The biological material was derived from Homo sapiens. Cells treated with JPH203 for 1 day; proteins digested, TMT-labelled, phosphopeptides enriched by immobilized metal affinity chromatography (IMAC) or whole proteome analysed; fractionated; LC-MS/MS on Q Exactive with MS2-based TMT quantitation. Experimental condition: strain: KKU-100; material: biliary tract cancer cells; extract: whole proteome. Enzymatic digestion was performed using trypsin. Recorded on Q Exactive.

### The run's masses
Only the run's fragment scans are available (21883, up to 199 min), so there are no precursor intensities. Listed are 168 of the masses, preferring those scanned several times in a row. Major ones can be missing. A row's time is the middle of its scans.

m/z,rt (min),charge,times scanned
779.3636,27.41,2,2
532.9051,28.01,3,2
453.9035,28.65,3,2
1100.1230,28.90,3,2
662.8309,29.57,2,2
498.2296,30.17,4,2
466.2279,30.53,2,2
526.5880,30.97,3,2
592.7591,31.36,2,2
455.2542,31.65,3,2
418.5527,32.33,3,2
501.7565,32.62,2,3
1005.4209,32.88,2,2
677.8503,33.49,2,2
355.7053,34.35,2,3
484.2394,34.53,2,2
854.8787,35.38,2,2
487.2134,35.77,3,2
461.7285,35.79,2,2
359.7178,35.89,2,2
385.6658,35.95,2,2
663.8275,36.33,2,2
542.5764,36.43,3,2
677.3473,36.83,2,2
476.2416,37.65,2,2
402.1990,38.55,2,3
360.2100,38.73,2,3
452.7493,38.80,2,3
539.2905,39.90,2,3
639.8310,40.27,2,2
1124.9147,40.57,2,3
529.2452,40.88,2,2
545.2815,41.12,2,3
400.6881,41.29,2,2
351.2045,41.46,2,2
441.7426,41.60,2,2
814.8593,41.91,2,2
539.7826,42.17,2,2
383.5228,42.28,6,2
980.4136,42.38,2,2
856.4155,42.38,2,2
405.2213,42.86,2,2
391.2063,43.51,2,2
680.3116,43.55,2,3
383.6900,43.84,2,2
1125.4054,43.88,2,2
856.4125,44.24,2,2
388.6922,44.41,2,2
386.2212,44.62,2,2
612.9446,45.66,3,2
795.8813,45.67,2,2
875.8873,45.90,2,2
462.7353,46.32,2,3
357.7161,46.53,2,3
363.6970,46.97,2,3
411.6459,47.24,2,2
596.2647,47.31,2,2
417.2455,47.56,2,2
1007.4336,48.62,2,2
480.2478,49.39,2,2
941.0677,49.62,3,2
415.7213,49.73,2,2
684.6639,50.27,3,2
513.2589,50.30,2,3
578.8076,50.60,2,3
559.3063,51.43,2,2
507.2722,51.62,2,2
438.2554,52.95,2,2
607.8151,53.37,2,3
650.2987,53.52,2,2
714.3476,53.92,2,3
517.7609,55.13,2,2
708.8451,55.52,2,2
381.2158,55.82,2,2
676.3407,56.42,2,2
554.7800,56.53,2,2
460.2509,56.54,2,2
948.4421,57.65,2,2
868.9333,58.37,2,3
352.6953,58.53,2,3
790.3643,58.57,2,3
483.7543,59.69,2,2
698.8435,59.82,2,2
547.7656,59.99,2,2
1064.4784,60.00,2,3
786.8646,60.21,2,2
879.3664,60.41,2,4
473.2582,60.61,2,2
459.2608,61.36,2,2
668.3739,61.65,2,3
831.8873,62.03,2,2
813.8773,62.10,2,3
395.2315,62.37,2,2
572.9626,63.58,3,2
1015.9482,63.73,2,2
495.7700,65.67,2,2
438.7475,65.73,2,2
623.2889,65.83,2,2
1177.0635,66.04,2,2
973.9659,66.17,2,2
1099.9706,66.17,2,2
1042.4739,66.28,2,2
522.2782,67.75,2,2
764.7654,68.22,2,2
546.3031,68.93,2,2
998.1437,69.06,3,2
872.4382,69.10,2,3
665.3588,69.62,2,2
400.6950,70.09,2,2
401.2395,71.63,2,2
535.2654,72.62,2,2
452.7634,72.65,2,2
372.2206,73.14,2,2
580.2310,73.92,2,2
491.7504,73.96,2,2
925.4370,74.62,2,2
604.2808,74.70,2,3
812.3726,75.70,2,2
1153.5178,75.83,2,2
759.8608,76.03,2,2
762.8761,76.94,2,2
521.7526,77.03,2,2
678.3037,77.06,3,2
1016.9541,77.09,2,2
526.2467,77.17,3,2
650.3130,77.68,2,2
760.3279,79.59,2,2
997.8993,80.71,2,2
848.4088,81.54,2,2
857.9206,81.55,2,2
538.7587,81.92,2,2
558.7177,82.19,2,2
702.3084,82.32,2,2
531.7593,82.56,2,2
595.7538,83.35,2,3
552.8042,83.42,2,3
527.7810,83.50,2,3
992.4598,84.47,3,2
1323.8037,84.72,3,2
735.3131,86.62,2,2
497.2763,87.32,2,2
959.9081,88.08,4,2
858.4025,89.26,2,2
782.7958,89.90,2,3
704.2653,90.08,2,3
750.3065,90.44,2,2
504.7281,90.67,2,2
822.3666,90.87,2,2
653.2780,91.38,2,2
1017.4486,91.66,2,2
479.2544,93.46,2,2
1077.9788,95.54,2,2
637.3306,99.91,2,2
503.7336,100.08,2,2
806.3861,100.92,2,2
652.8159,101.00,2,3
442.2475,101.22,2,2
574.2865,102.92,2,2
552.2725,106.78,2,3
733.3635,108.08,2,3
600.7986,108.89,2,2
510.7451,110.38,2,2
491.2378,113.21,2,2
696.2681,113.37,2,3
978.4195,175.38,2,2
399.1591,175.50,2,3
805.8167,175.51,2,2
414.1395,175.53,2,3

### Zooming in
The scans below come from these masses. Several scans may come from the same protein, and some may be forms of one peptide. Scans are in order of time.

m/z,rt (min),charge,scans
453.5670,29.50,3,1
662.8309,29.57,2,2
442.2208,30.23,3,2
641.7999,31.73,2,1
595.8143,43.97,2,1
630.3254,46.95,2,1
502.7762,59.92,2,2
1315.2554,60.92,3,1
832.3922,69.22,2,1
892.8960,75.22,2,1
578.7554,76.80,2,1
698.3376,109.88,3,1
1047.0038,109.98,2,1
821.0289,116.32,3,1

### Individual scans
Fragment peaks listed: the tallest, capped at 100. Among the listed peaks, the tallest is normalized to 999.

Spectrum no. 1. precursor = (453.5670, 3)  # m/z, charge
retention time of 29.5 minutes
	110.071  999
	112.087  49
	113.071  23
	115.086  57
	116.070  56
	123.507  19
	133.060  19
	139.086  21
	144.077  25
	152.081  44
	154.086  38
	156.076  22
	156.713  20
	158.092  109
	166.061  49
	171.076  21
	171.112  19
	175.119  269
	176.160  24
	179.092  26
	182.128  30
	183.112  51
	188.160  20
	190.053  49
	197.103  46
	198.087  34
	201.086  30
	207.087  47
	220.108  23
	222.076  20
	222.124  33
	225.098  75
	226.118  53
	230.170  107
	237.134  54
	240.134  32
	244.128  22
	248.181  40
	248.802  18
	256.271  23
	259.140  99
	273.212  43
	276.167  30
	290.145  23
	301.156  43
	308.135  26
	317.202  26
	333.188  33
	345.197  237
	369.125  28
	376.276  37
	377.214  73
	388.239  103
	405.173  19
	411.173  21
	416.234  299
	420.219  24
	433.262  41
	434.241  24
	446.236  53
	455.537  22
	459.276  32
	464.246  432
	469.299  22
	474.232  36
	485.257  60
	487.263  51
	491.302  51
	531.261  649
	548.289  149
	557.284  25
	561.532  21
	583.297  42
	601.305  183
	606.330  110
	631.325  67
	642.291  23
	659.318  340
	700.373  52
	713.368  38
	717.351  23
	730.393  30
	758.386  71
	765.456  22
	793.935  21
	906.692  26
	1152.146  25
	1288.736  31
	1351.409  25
Annotated peaks: y_1 +R 175.119; y_2 +T 276.167; y_3 +T 377.214; y_4 +S 464.246; y_5 +H 601.305; y_5²⁺ 301.156; y_6 +V 700.373; b_1 +[+229.1629]-D 345.197; b_2 +A 416.234; b_3 +N[+0.9840] 531.261; b_4 +Q 659.318; b_5 +V 758.386; y_1-NH3 158.092; y_2-NH3 259.140; y_4-H2O 446.236; y_5-H2O 583.297; b_4-NH3 642.291; a_1 317.202; a_2 388.239; a_4 631.325; a_5 730.393; internal HS-CO 197.103; internal HS-H2O 207.087; internal HS 225.098; internal VH 237.134; H immonium 110.071; R-NH3 immonium 112.087; whole tag 230.170
Leading candidate: [+229.1629]-DAN[+0.9840]QVHSTTR (secure, 99%)

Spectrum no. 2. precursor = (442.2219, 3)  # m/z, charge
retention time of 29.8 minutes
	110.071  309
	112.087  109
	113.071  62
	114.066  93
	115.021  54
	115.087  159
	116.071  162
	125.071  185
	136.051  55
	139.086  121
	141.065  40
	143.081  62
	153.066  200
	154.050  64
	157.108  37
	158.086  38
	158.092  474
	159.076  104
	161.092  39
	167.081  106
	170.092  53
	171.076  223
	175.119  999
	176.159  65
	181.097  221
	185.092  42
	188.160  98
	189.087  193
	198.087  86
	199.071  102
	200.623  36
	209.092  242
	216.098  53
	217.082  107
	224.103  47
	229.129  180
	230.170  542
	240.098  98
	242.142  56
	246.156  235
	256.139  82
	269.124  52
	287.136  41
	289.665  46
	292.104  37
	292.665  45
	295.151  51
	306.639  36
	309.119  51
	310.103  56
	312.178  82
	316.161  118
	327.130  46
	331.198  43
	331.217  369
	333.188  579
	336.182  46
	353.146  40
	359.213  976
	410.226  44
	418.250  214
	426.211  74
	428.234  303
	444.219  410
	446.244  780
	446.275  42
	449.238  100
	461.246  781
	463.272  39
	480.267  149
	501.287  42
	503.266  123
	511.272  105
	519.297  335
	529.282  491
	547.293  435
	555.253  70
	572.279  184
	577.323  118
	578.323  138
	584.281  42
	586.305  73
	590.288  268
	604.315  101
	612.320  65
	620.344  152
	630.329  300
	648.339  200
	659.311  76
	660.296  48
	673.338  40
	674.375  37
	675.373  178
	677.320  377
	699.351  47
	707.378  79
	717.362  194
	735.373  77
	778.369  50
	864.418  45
Annotated peaks: y_1 +R 175.119; y_2 +A 246.156; y_3 +S 333.188; y_4 +Q 461.246; y_5 +E 590.288; y_6 +S 677.320; y_7 +T 778.369; b_1 +[+229.1629]-E 359.213; b_2 +S 446.244; b_3 +T 547.293; b_4 +T 648.339; b_5 +S 735.373; b_6 +E 864.418; y_1-H2O 157.108; y_1-NH3 158.092; y_2-NH3 229.129; y_3-NH3 316.161; y_4-NH3 444.219; y_5-H2O 572.279; y_5-NH3²⁺ 287.136; y_6-H2O 659.311; y_6-NH3 660.296; b_2-H2O 428.234; b_3-H2O 529.282; b_4-H2O 630.329; b_5-H2O 717.362; a_1 331.217; a_2 418.250; a_3 519.297; a_4 620.344; a_5 707.378; internal SA-H2O 141.065; internal SA 159.076; internal ST-CO 161.092; internal ST-H2O 171.076; internal ST 189.087; internal QS-H2O 198.087; internal SE-H2O 199.071; internal QS 216.098; internal SE 217.082; R-NH3 immonium 112.087; whole tag 230.170
Leading candidate: [+229.1629]-ESTTSEQSAR (secure, 99%)

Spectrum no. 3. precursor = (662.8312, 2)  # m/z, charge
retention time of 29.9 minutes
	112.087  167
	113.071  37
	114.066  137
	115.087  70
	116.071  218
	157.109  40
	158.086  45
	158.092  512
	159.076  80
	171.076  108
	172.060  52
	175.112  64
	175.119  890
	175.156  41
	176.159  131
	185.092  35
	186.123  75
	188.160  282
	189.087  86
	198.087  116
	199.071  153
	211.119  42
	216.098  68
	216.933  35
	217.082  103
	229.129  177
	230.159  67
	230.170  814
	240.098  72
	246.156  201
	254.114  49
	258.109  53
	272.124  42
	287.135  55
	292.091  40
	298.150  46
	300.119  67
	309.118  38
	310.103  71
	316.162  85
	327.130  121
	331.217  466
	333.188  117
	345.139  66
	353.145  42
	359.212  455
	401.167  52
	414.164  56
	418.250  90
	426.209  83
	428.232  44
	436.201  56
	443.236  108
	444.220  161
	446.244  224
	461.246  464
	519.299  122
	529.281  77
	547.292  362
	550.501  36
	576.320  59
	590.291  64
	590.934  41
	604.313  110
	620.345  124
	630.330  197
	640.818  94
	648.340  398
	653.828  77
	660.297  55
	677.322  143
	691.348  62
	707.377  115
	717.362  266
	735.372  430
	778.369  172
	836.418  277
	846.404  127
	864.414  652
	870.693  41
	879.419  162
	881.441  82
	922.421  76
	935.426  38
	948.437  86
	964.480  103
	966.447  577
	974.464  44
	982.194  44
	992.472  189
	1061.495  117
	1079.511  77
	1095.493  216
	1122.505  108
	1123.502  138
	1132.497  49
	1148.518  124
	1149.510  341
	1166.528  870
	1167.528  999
Same neutral mass as scan 2, at another charge and at about the same time. Shared peaks include that scan's b_6, y_1, y_2, y_3, y_4, y_5, y_6 and y_7.
Annotated peaks: y_1 +R 175.119; y_2 +A 246.156; y_3 +S 333.188; y_4 +Q 461.246; y_5 +E 590.291; y_6 +S 677.322; y_7 +T 778.369; y_8 +T 879.419; y_9 +S 966.447; b_1 +[+229.1629]-E 359.212; b_2 +S 446.244; b_3 +T 547.292; b_4 +T 648.340; b_5 +S 735.372; b_6 +E 864.414; b_7 +Q 992.472; b_8 +S 1079.511; y_1-H2O 157.109; y_1-NH3 158.092; y_2-NH3 229.129; y_3-NH3 316.162; y_4-H2O 443.236; y_4-NH3 444.220; y_5-NH3²⁺ 287.135; y_6-NH3 660.297; y_9-H2O 948.437; b_2-H2O 428.232; b_3-H2O 529.281; b_4-H2O 630.330; b_5-H2O 717.362; b_6-H2O 846.404; b_7-H2O 974.464; b_8-H2O 1061.495; a_1 331.217; a_2 418.250; a_3 519.299; a_4 620.345; a_5 707.377; a_6 836.418; a_7 964.480; parent-H2O²⁺ 653.828; internal SA 159.076; internal ST-H2O 171.076; internal ST 189.087; internal QS-H2O 198.087; internal SE-H2O 199.071; internal QS 216.098; internal SE 217.082; internal EQ-H2O 240.098; internal EQ 258.109; internal SEQ-H2O 327.130; internal SEQ 345.139; R-NH3 immonium 112.087; whole tag 230.170
Leading candidate: [+229.1629]-ESTTSEQSAR (secure, 99%)

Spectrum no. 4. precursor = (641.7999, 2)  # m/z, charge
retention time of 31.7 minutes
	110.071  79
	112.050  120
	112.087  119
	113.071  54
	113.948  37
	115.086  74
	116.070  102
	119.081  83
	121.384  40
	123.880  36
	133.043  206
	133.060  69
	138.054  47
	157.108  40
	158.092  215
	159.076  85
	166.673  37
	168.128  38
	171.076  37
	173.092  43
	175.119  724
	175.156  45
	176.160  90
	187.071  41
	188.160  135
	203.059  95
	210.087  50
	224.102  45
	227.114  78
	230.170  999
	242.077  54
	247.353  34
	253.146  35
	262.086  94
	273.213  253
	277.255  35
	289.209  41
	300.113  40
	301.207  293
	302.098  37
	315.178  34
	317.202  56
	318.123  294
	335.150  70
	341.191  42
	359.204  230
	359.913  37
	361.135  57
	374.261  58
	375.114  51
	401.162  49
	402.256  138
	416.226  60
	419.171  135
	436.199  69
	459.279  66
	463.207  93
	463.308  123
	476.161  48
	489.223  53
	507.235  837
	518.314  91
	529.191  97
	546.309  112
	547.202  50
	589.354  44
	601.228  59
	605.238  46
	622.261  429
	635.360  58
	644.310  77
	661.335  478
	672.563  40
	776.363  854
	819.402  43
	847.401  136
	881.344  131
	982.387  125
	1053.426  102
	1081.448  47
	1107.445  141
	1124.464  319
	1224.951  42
Annotated peaks: y_1 +R 175.119; y_2 +C[+57.0215] 335.150; y_3 +T 436.199; y_4 +A 507.235; y_5 +D 622.261; y_8 +GSD 881.344; y_9 +T 982.387; b_1 +[+229.1629]-A 301.207; b_2 +T 402.256; b_3 +G 459.279; b_4 +S 546.309; b_5 +D 661.335; b_6 +D 776.363; b_7 +A 847.401; y_1-H2O 157.108; y_1-NH3 158.092; y_2-NH3 318.123; y_3-NH3 419.171; y_4-H2O 489.223; y_5-NH3 605.238; a_1 273.213; a_2 374.261; a_4 518.314; a_7 819.402; internal TG 159.076; internal AT 173.092; internal DA 187.071; internal TC[+57.0215] 262.086; internal DDA 302.098; internal TGSD 361.135; internal GSDD 375.114; R-NH3 immonium 112.087; C(cam) immonium 133.043; whole tag 230.170
Leading candidate: [+229.1629]-ATGSDDATC[+57.0215]R (secure, 99%)

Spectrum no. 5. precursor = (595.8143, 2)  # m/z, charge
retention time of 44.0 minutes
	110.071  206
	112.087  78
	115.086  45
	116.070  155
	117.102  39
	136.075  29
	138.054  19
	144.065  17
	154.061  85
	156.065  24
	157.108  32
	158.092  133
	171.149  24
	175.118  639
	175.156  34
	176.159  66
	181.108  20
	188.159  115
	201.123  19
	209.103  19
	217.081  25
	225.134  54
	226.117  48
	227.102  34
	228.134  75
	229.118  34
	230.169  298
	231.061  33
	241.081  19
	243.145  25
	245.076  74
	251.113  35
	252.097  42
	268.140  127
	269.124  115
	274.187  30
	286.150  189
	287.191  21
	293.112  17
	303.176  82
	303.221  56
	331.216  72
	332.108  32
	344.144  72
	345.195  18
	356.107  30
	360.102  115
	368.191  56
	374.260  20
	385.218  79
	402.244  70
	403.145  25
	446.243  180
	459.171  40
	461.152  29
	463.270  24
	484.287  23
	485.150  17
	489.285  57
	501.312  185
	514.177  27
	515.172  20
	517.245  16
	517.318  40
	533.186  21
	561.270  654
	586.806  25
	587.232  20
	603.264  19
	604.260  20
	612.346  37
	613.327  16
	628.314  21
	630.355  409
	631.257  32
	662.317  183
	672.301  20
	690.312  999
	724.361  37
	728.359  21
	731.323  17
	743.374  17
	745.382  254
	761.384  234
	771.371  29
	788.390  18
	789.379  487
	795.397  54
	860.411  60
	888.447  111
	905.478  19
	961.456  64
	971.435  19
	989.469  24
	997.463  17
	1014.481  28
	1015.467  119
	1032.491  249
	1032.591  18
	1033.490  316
Annotated peaks: y_1 +R 175.118; y_2 +Q 303.176; y_3 +V 402.244; y_4 +V 501.312; y_5 +E 630.355; y_6 +D 745.382; y_7 +D 860.411; b_1 +[+229.1629]-T 331.216; b_2 +D 446.243; b_3 +D 561.270; b_4 +E 690.312; b_5 +V 789.379; b_6 +V 888.447; y_1-H2O 157.108; y_1-NH3 158.092; y_2-NH3 286.150; y_3-NH3 385.218; y_4-NH3 484.287; y_5-H2O 612.346; y_5-NH3 613.327; y_6-NH3 728.359; b_4-H2O 672.301; b_5-H2O 771.371; a_1 303.221; a_4 662.317; a_5 761.384; parent-H2O²⁺ 586.806; internal EV-CO 201.123; internal DE-CO 217.081; internal VQ 228.134; internal EV 229.118; internal DD 231.061; internal DE 245.076; internal DEV 344.144; internal DDE 360.102; internal DDEV 459.171; R-NH3 immonium 112.087; whole tag 230.169
Leading candidate: [+229.1629]-TDDEVVQR (secure, 99%)

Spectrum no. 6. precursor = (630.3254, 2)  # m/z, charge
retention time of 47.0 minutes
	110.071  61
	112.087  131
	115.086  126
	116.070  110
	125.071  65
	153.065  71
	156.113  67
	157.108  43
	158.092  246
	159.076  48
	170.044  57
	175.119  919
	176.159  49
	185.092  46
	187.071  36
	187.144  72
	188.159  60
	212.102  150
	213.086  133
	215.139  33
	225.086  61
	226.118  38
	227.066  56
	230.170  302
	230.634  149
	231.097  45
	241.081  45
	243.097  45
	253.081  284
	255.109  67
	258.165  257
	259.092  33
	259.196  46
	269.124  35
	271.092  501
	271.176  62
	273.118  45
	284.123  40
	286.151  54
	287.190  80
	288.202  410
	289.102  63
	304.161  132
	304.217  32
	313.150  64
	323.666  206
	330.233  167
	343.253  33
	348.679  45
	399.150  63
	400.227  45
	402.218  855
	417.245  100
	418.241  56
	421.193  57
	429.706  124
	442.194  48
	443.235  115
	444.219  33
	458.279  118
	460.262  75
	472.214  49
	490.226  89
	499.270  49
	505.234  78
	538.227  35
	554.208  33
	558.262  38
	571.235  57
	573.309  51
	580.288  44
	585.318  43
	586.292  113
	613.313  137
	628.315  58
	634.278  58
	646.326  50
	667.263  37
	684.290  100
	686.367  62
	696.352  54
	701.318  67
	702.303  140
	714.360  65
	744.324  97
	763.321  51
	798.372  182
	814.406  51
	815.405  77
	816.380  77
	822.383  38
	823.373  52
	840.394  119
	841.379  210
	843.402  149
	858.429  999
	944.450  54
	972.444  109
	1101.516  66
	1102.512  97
Annotated peaks: y_1 +R 175.119; y_2 +I 288.202; y_3 +E 417.245; y_7 858.429; b_1 +[+229.1629]-G 287.190; b_2 +D 402.218; b_3 +P 499.270; b_4 +N 613.313; b_5 +T 714.360; b_6 +E 843.402; b_7 +E 972.444; y_1-H2O 157.108; y_1-NH3 158.092; y_2-NH3 271.176; b_5-H2O 696.352; a_1 259.196; a_4 585.318; a_5 686.367; a_6 815.405; a_7 944.450; internal PNT 313.150; internal PNTE 442.194; internal PNTEE 571.235; R-NH3 immonium 112.087; whole tag 230.170
Leading candidate: [+229.1629]-GDPNTEEIR (secure, 99%)

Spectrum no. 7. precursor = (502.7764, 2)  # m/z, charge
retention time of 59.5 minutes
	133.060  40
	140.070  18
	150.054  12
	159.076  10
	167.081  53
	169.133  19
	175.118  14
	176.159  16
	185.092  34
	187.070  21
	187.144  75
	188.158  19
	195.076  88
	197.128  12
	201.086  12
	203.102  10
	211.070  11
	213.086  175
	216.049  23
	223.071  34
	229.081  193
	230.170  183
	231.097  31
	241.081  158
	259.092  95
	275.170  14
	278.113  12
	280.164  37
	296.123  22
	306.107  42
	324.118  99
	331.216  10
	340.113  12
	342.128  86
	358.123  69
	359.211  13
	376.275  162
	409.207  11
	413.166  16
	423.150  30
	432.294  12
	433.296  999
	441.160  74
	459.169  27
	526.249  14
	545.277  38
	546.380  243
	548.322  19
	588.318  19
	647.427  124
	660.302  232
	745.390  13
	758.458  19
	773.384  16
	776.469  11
Annotated peaks: y_1 +K[+229.1629] 376.275; y_2 +G 433.296; y_3 +I 546.380; y_4 +T 647.427; y_5 +E 776.469; b_2 +[+42.0106]-GE 229.081; b_3 +E 358.123; b_4 +T 459.169; y_5-H2O 758.458; b_2-H2O 211.070; b_3-H2O 340.113; b_4-H2O 441.160; a_2 201.086; internal ET-CO 203.102; internal ET-H2O 213.086; internal ET 231.097; internal EE-H2O 241.081; internal EE 259.092; whole tag 230.170
Leading candidate: [+42.0106]-GEETIGK[+229.1629] (secure, 99%)

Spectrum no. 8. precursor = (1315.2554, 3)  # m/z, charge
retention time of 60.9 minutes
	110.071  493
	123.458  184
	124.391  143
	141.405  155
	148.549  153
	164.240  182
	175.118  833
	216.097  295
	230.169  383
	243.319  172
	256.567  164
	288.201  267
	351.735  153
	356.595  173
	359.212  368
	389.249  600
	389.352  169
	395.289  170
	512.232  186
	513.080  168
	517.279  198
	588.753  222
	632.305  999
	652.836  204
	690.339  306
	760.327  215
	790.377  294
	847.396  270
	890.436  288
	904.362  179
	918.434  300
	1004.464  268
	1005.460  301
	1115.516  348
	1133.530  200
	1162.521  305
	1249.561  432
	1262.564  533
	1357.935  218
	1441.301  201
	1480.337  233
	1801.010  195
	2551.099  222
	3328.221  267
Annotated peaks: y_1 +R 175.118; y_2 +L 288.201; y_3 +T 389.249; y_6 +GED 690.339; y_9 +GQE 1004.464; y_11 +SA 1162.521; y_12 +S 1249.561; b_1 +[+229.1629]-E 359.212; b_3 +AS 517.279; b_4 +D 632.305; b_6 +GT 790.377; b_7 +G 847.396; b_8 +A 918.434; b_9 +S 1005.460; b_10 +Q 1133.530; b_11 +E 1262.564; b_10-H2O 1115.516; a_8 890.436; internal SQ 216.097; internal PPTTD 512.232; H immonium 110.071; whole tag 230.169
Leading candidate: [+229.1629]-EASDGTGASQEPPTTDSQEAQSPGHSSAGQEGEDTLR (probable, 90%)

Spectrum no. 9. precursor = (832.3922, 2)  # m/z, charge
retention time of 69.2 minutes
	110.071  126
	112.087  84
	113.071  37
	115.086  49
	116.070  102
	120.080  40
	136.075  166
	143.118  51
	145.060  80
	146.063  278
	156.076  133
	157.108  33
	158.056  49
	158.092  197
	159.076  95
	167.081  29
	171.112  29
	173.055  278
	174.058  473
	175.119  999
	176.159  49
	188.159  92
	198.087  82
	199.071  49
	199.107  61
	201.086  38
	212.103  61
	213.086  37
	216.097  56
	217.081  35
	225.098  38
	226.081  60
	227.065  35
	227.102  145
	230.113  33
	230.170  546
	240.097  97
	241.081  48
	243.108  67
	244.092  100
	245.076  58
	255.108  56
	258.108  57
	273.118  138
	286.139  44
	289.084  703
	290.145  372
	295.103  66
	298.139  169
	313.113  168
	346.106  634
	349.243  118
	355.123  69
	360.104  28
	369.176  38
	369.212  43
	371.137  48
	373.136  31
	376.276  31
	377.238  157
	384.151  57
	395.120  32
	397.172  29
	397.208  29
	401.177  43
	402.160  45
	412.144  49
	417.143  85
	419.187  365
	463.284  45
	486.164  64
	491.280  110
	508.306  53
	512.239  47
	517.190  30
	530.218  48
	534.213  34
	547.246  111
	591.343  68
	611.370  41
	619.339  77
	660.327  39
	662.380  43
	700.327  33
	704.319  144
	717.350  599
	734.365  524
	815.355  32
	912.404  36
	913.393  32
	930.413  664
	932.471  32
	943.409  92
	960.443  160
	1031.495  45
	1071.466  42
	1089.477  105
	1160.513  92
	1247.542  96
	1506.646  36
Annotated peaks: y_1 +R 175.119; y_2 +D 290.145; y_3 +E 419.187; y_4 +D 534.213; y_6 +AV 704.319; y_8 +PE 930.413; b_1 +[+229.1629]-F 377.238; b_2 +N 491.280; b_3 +Q 619.339; b_4 +D 734.365; b_7 +PEA 1031.495; y_1-H2O 157.108; y_1-NH3 158.092; y_2-NH3 273.118; y_3-H2O 401.177; y_3-NH3 402.160; y_4-NH3 517.190; y_7-H2O 815.355; y_8-H2O 912.404; y_8-NH3 913.393; a_1 349.243; a_2 463.284; a_3 591.343; internal AV-CO 143.118; internal AV 171.112; internal PE-CO 199.107; internal EA 201.086; internal DP 213.086; internal QD-CO 216.097; internal DE-CO 217.081; internal DE-H2O 227.065; internal PE 227.102; internal NQ 243.108; internal QD 244.092; internal DE 245.076; internal AVD 286.139; internal PEA 298.139; internal DED 360.104; internal PEAV 397.208; R-NH3 immonium 112.087; F immonium 120.080; whole tag 230.170
Leading candidate: [+229.1629]-FNQDPEAVDEDR (secure, 99%)

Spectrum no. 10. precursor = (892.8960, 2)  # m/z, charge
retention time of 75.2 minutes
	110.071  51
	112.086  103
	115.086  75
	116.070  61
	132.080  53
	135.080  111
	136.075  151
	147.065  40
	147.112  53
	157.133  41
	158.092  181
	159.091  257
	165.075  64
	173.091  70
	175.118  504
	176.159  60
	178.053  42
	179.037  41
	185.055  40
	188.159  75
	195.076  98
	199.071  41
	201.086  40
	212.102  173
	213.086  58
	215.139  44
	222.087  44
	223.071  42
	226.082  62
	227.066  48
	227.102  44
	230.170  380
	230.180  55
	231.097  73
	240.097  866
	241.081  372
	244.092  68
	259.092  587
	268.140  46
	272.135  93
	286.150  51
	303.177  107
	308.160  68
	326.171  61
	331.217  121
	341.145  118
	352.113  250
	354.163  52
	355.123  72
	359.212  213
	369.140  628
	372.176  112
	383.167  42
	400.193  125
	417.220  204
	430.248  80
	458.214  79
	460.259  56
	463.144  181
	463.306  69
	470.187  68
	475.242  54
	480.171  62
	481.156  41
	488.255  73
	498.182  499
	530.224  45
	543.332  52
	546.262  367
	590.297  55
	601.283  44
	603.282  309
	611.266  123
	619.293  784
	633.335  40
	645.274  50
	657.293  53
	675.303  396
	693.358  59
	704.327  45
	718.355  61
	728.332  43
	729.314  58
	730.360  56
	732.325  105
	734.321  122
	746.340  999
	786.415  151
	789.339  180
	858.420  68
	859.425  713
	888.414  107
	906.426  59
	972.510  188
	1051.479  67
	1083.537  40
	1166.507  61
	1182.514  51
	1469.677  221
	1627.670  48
Annotated peaks: y_1 +R 175.118; y_4 +WGG 475.242; y_6 +GS 619.293; y_7 +N[+0.9840] 734.321; y_11 1182.514; b_1 +[+229.1629]-E 359.212; b_2 +E 488.255; b_3 +N[+0.9840] 603.282; b_4 +E 732.325; b_5 +G 789.339; b_6 +V 888.414; b_7 +Y 1051.479; b_8 +N[+0.9840] 1166.507; y_1-NH3 158.092; y_3-NH3 272.135; y_4-NH3 458.214; y_6-H2O 601.283; a_1 331.217; a_2 460.259; a_4 704.327; R-NH3 immonium 112.086; Y immonium 136.075; W immonium 159.091; whole tag 230.170
Leading candidate: [+229.1629]-EEN[+0.9840]EGVYN[+0.9840]GSWGGR (secure, 99%)

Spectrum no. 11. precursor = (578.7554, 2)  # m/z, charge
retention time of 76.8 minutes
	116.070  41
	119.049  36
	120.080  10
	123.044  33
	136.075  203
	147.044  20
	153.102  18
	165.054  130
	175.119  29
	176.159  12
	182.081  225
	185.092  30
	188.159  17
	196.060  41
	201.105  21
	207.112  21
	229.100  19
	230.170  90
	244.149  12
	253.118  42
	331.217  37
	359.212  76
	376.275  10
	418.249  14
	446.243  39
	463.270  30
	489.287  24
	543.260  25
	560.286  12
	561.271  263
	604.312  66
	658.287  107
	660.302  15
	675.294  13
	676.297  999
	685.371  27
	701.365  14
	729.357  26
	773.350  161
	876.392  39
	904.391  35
Annotated peaks: y_1 +Y 182.081; y_2 +A 253.118; b_1 +[+229.1629]-E 359.212; b_2 +S 446.243; b_3 +D 561.271; b_4 +D 676.297; b_5 +P 773.350; b_6 +M 904.391; b_3-H2O 543.260; b_4-H2O 658.287; a_1 331.217; a_2 418.249; a_6 876.392; internal PM-CO 201.105; internal PM 229.100; Y immonium 136.075; whole tag 230.170
Leading candidate: [+229.1629]-ESDDPMAY (secure, 99%)

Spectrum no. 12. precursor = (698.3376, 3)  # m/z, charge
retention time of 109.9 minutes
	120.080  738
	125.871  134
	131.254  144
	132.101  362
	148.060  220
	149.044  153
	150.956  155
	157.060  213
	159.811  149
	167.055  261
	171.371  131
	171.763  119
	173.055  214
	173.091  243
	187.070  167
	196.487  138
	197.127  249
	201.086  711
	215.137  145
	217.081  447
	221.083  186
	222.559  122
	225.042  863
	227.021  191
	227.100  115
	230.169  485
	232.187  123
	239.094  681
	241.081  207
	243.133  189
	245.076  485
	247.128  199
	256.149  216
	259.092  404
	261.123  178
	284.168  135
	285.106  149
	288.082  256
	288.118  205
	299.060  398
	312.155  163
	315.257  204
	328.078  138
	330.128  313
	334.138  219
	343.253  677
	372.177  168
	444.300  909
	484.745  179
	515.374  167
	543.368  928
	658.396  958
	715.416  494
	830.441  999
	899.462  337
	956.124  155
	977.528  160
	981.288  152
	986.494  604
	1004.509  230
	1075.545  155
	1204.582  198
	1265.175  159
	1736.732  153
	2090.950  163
Annotated peaks: y_1 +I 132.101; b_1 +[+229.1629]-I 343.253; b_2 +T 444.300; b_3 +V 543.368; b_4 +N[+0.9840] 658.396; b_5 +G 715.416; b_6 +D 830.441; b_8 +SS 1004.509; b_9 +A 1075.545; b_10 +E 1204.582; y_2-H2O 243.133; b_7-H2O 899.462; b_8-H2O 986.494; a_1 315.257; a_3 515.374; internal N[+0.9840]GD 288.082; internal SAE 288.118; internal EAE 330.128; internal EEL 372.177; whole tag 230.169
Leading candidate: [+229.1629]-ITVN[+0.9840]GDSSAEAEELAN[+0.9840]EI (secure, 98%)

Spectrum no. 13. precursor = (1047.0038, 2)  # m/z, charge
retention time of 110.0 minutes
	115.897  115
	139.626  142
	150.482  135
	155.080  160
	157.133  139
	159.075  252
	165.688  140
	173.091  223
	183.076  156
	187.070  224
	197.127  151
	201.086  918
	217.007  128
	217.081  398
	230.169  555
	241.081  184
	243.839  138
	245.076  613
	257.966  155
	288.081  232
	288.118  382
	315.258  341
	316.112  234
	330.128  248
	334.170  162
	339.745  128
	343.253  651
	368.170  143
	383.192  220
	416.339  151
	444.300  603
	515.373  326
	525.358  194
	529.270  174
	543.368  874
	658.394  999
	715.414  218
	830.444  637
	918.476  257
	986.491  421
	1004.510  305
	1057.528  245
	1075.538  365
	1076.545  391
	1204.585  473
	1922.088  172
The same neutral mass as scan 12, in a different charge state and at about the same time. The peaks in common include scan 12's b_2, b_3, b_4, b_5, b_6, b_8, b_9 and b_10.
Annotated peaks: b_1 +[+229.1629]-I 343.253; b_2 +T 444.300; b_3 +V 543.368; b_4 +N[+0.9840] 658.394; b_5 +G 715.414; b_6 +D 830.444; b_8 +SS 1004.510; b_9 +A 1075.538; b_10 +E 1204.585; b_3-H2O 525.358; b_8-H2O 986.491; b_9-H2O 1057.528; a_1 315.258; a_3 515.373; internal SA 159.075; internal AE-CO 173.091; internal AE-H2O 183.076; internal AN[+0.9840] 187.070; internal AE 201.086; internal N[+0.9840]E-CO 217.081; internal N[+0.9840]E 245.076; internal N[+0.9840]GD 288.081; internal SAE 288.118; internal AN[+0.9840]E 316.112; internal EAE 330.128; whole tag 230.169; b_9+i 1076.545
Leading candidate: [+229.1629]-ITVN[+0.9840]GDSSAEAEELAN[+0.9840]EI (probable, 95%); alternatively [+229.1629]-ITVN[+0.9840]GDSSAEAEELANEI isolated at M+1 (outside chance, 5%)
A deamidated peptide is hard to tell from a heavier isotope of the unmodified one.

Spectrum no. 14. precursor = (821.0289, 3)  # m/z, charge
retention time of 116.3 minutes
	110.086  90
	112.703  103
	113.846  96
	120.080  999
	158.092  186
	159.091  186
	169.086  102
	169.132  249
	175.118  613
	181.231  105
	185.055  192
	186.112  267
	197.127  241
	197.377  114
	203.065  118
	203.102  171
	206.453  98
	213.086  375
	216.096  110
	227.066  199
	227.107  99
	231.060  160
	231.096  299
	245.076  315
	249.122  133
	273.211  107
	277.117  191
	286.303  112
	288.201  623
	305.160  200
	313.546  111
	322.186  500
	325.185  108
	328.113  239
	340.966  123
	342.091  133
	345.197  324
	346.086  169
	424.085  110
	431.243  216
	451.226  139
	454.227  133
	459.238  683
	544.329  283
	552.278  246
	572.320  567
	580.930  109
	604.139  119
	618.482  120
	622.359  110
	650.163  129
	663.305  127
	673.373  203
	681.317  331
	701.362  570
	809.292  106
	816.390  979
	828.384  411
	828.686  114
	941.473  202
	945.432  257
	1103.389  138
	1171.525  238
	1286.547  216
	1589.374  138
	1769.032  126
Annotated peaks: y_1 +R 175.118; y_2 +F 322.186; y_3 +E 451.226; y_4 +T 552.278; y_5 +E 681.317; y_6 +F 828.384; y_7 +L 941.473; y_9 +DD 1171.525; y_10 +D 1286.547; b_1 +[+229.1629]-D 345.197; b_2 +N 459.238; b_3 +L 572.320; b_4 +E 701.362; b_5 +D 816.390; b_6 +E 945.432; y_1-NH3 158.092; y_2-NH3 305.160; y_5-H2O 663.305; a_2 431.243; a_3 544.329; a_4 673.373; internal DD-CO 203.065; internal ET-CO 203.102; internal ET-H2O 213.086; internal ED-H2O 227.066; internal DD 231.060; internal ET 231.096; internal ED 245.076; internal FE-CO 249.122; internal FE 277.117; internal DDD 346.086; F immonium 120.080
Leading candidate: [+229.1629]-DNLEDETEDDDLFETEFR (secure, 99%)

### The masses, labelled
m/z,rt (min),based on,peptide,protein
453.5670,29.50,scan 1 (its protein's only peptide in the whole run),[+229.1629]-DAN[+0.9840]QVHSTTR,IRF2BP2 (rests on one peptide)
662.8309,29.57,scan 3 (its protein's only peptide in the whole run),[+229.1629]-ESTTSEQSAR,ATP5F1C (rests on one peptide)
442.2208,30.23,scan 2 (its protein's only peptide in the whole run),[+229.1629]-ESTTSEQSAR,ATP5F1C (rests on one peptide)
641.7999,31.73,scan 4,[+229.1629]-ATGSDDATC[+57.0215]R,GNB4 (or a close relative)
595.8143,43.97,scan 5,[+229.1629]-TDDEVVQR,HSP90B1
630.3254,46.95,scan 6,[+229.1629]-GDPNTEEIR,TXLNA
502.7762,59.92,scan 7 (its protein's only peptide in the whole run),[+42.0106]-GEETIGK[+229.1629],a variant or close relative of SH3KBP1 (rests on one peptide)
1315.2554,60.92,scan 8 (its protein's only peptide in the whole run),[+229.1629]-EASDGTGASQEPPTTDSQEAQSPGHSSAGQEGEDTLR,TOR1AIP2 (rests on one peptide)
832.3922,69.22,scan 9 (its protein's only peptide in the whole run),[+229.1629]-FNQDPEAVDEDR,ATE1 (rests on one peptide)
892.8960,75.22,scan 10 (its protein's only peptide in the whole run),[+229.1629]-EEN[+0.9840]EGVYN[+0.9840]GSWGGR,ALDH7A1 (rests on one peptide)
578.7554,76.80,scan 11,[+229.1629]-ESDDPMAY,HSP90B1
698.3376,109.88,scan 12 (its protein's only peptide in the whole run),[+229.1629]-ITVN[+0.9840]GDSSAEAEELAN[+0.9840]EI,NAA15 (rests on one peptide)
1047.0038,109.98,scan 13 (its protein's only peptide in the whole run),[+229.1629]-ITVN[+0.9840]GDSSAEAEELAN[+0.9840]EI,NAA15 (rests on one peptide)
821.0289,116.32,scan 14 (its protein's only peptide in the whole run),[+229.1629]-DNLEDETEDDDLFETEFR,XRN1 (rests on one peptide)

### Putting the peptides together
- Scans 5 and 11: 2 peptides of Endoplasmin (HSP90B1, P14625). These scans cover residues 44-51 and 365-372 of its 803 residues.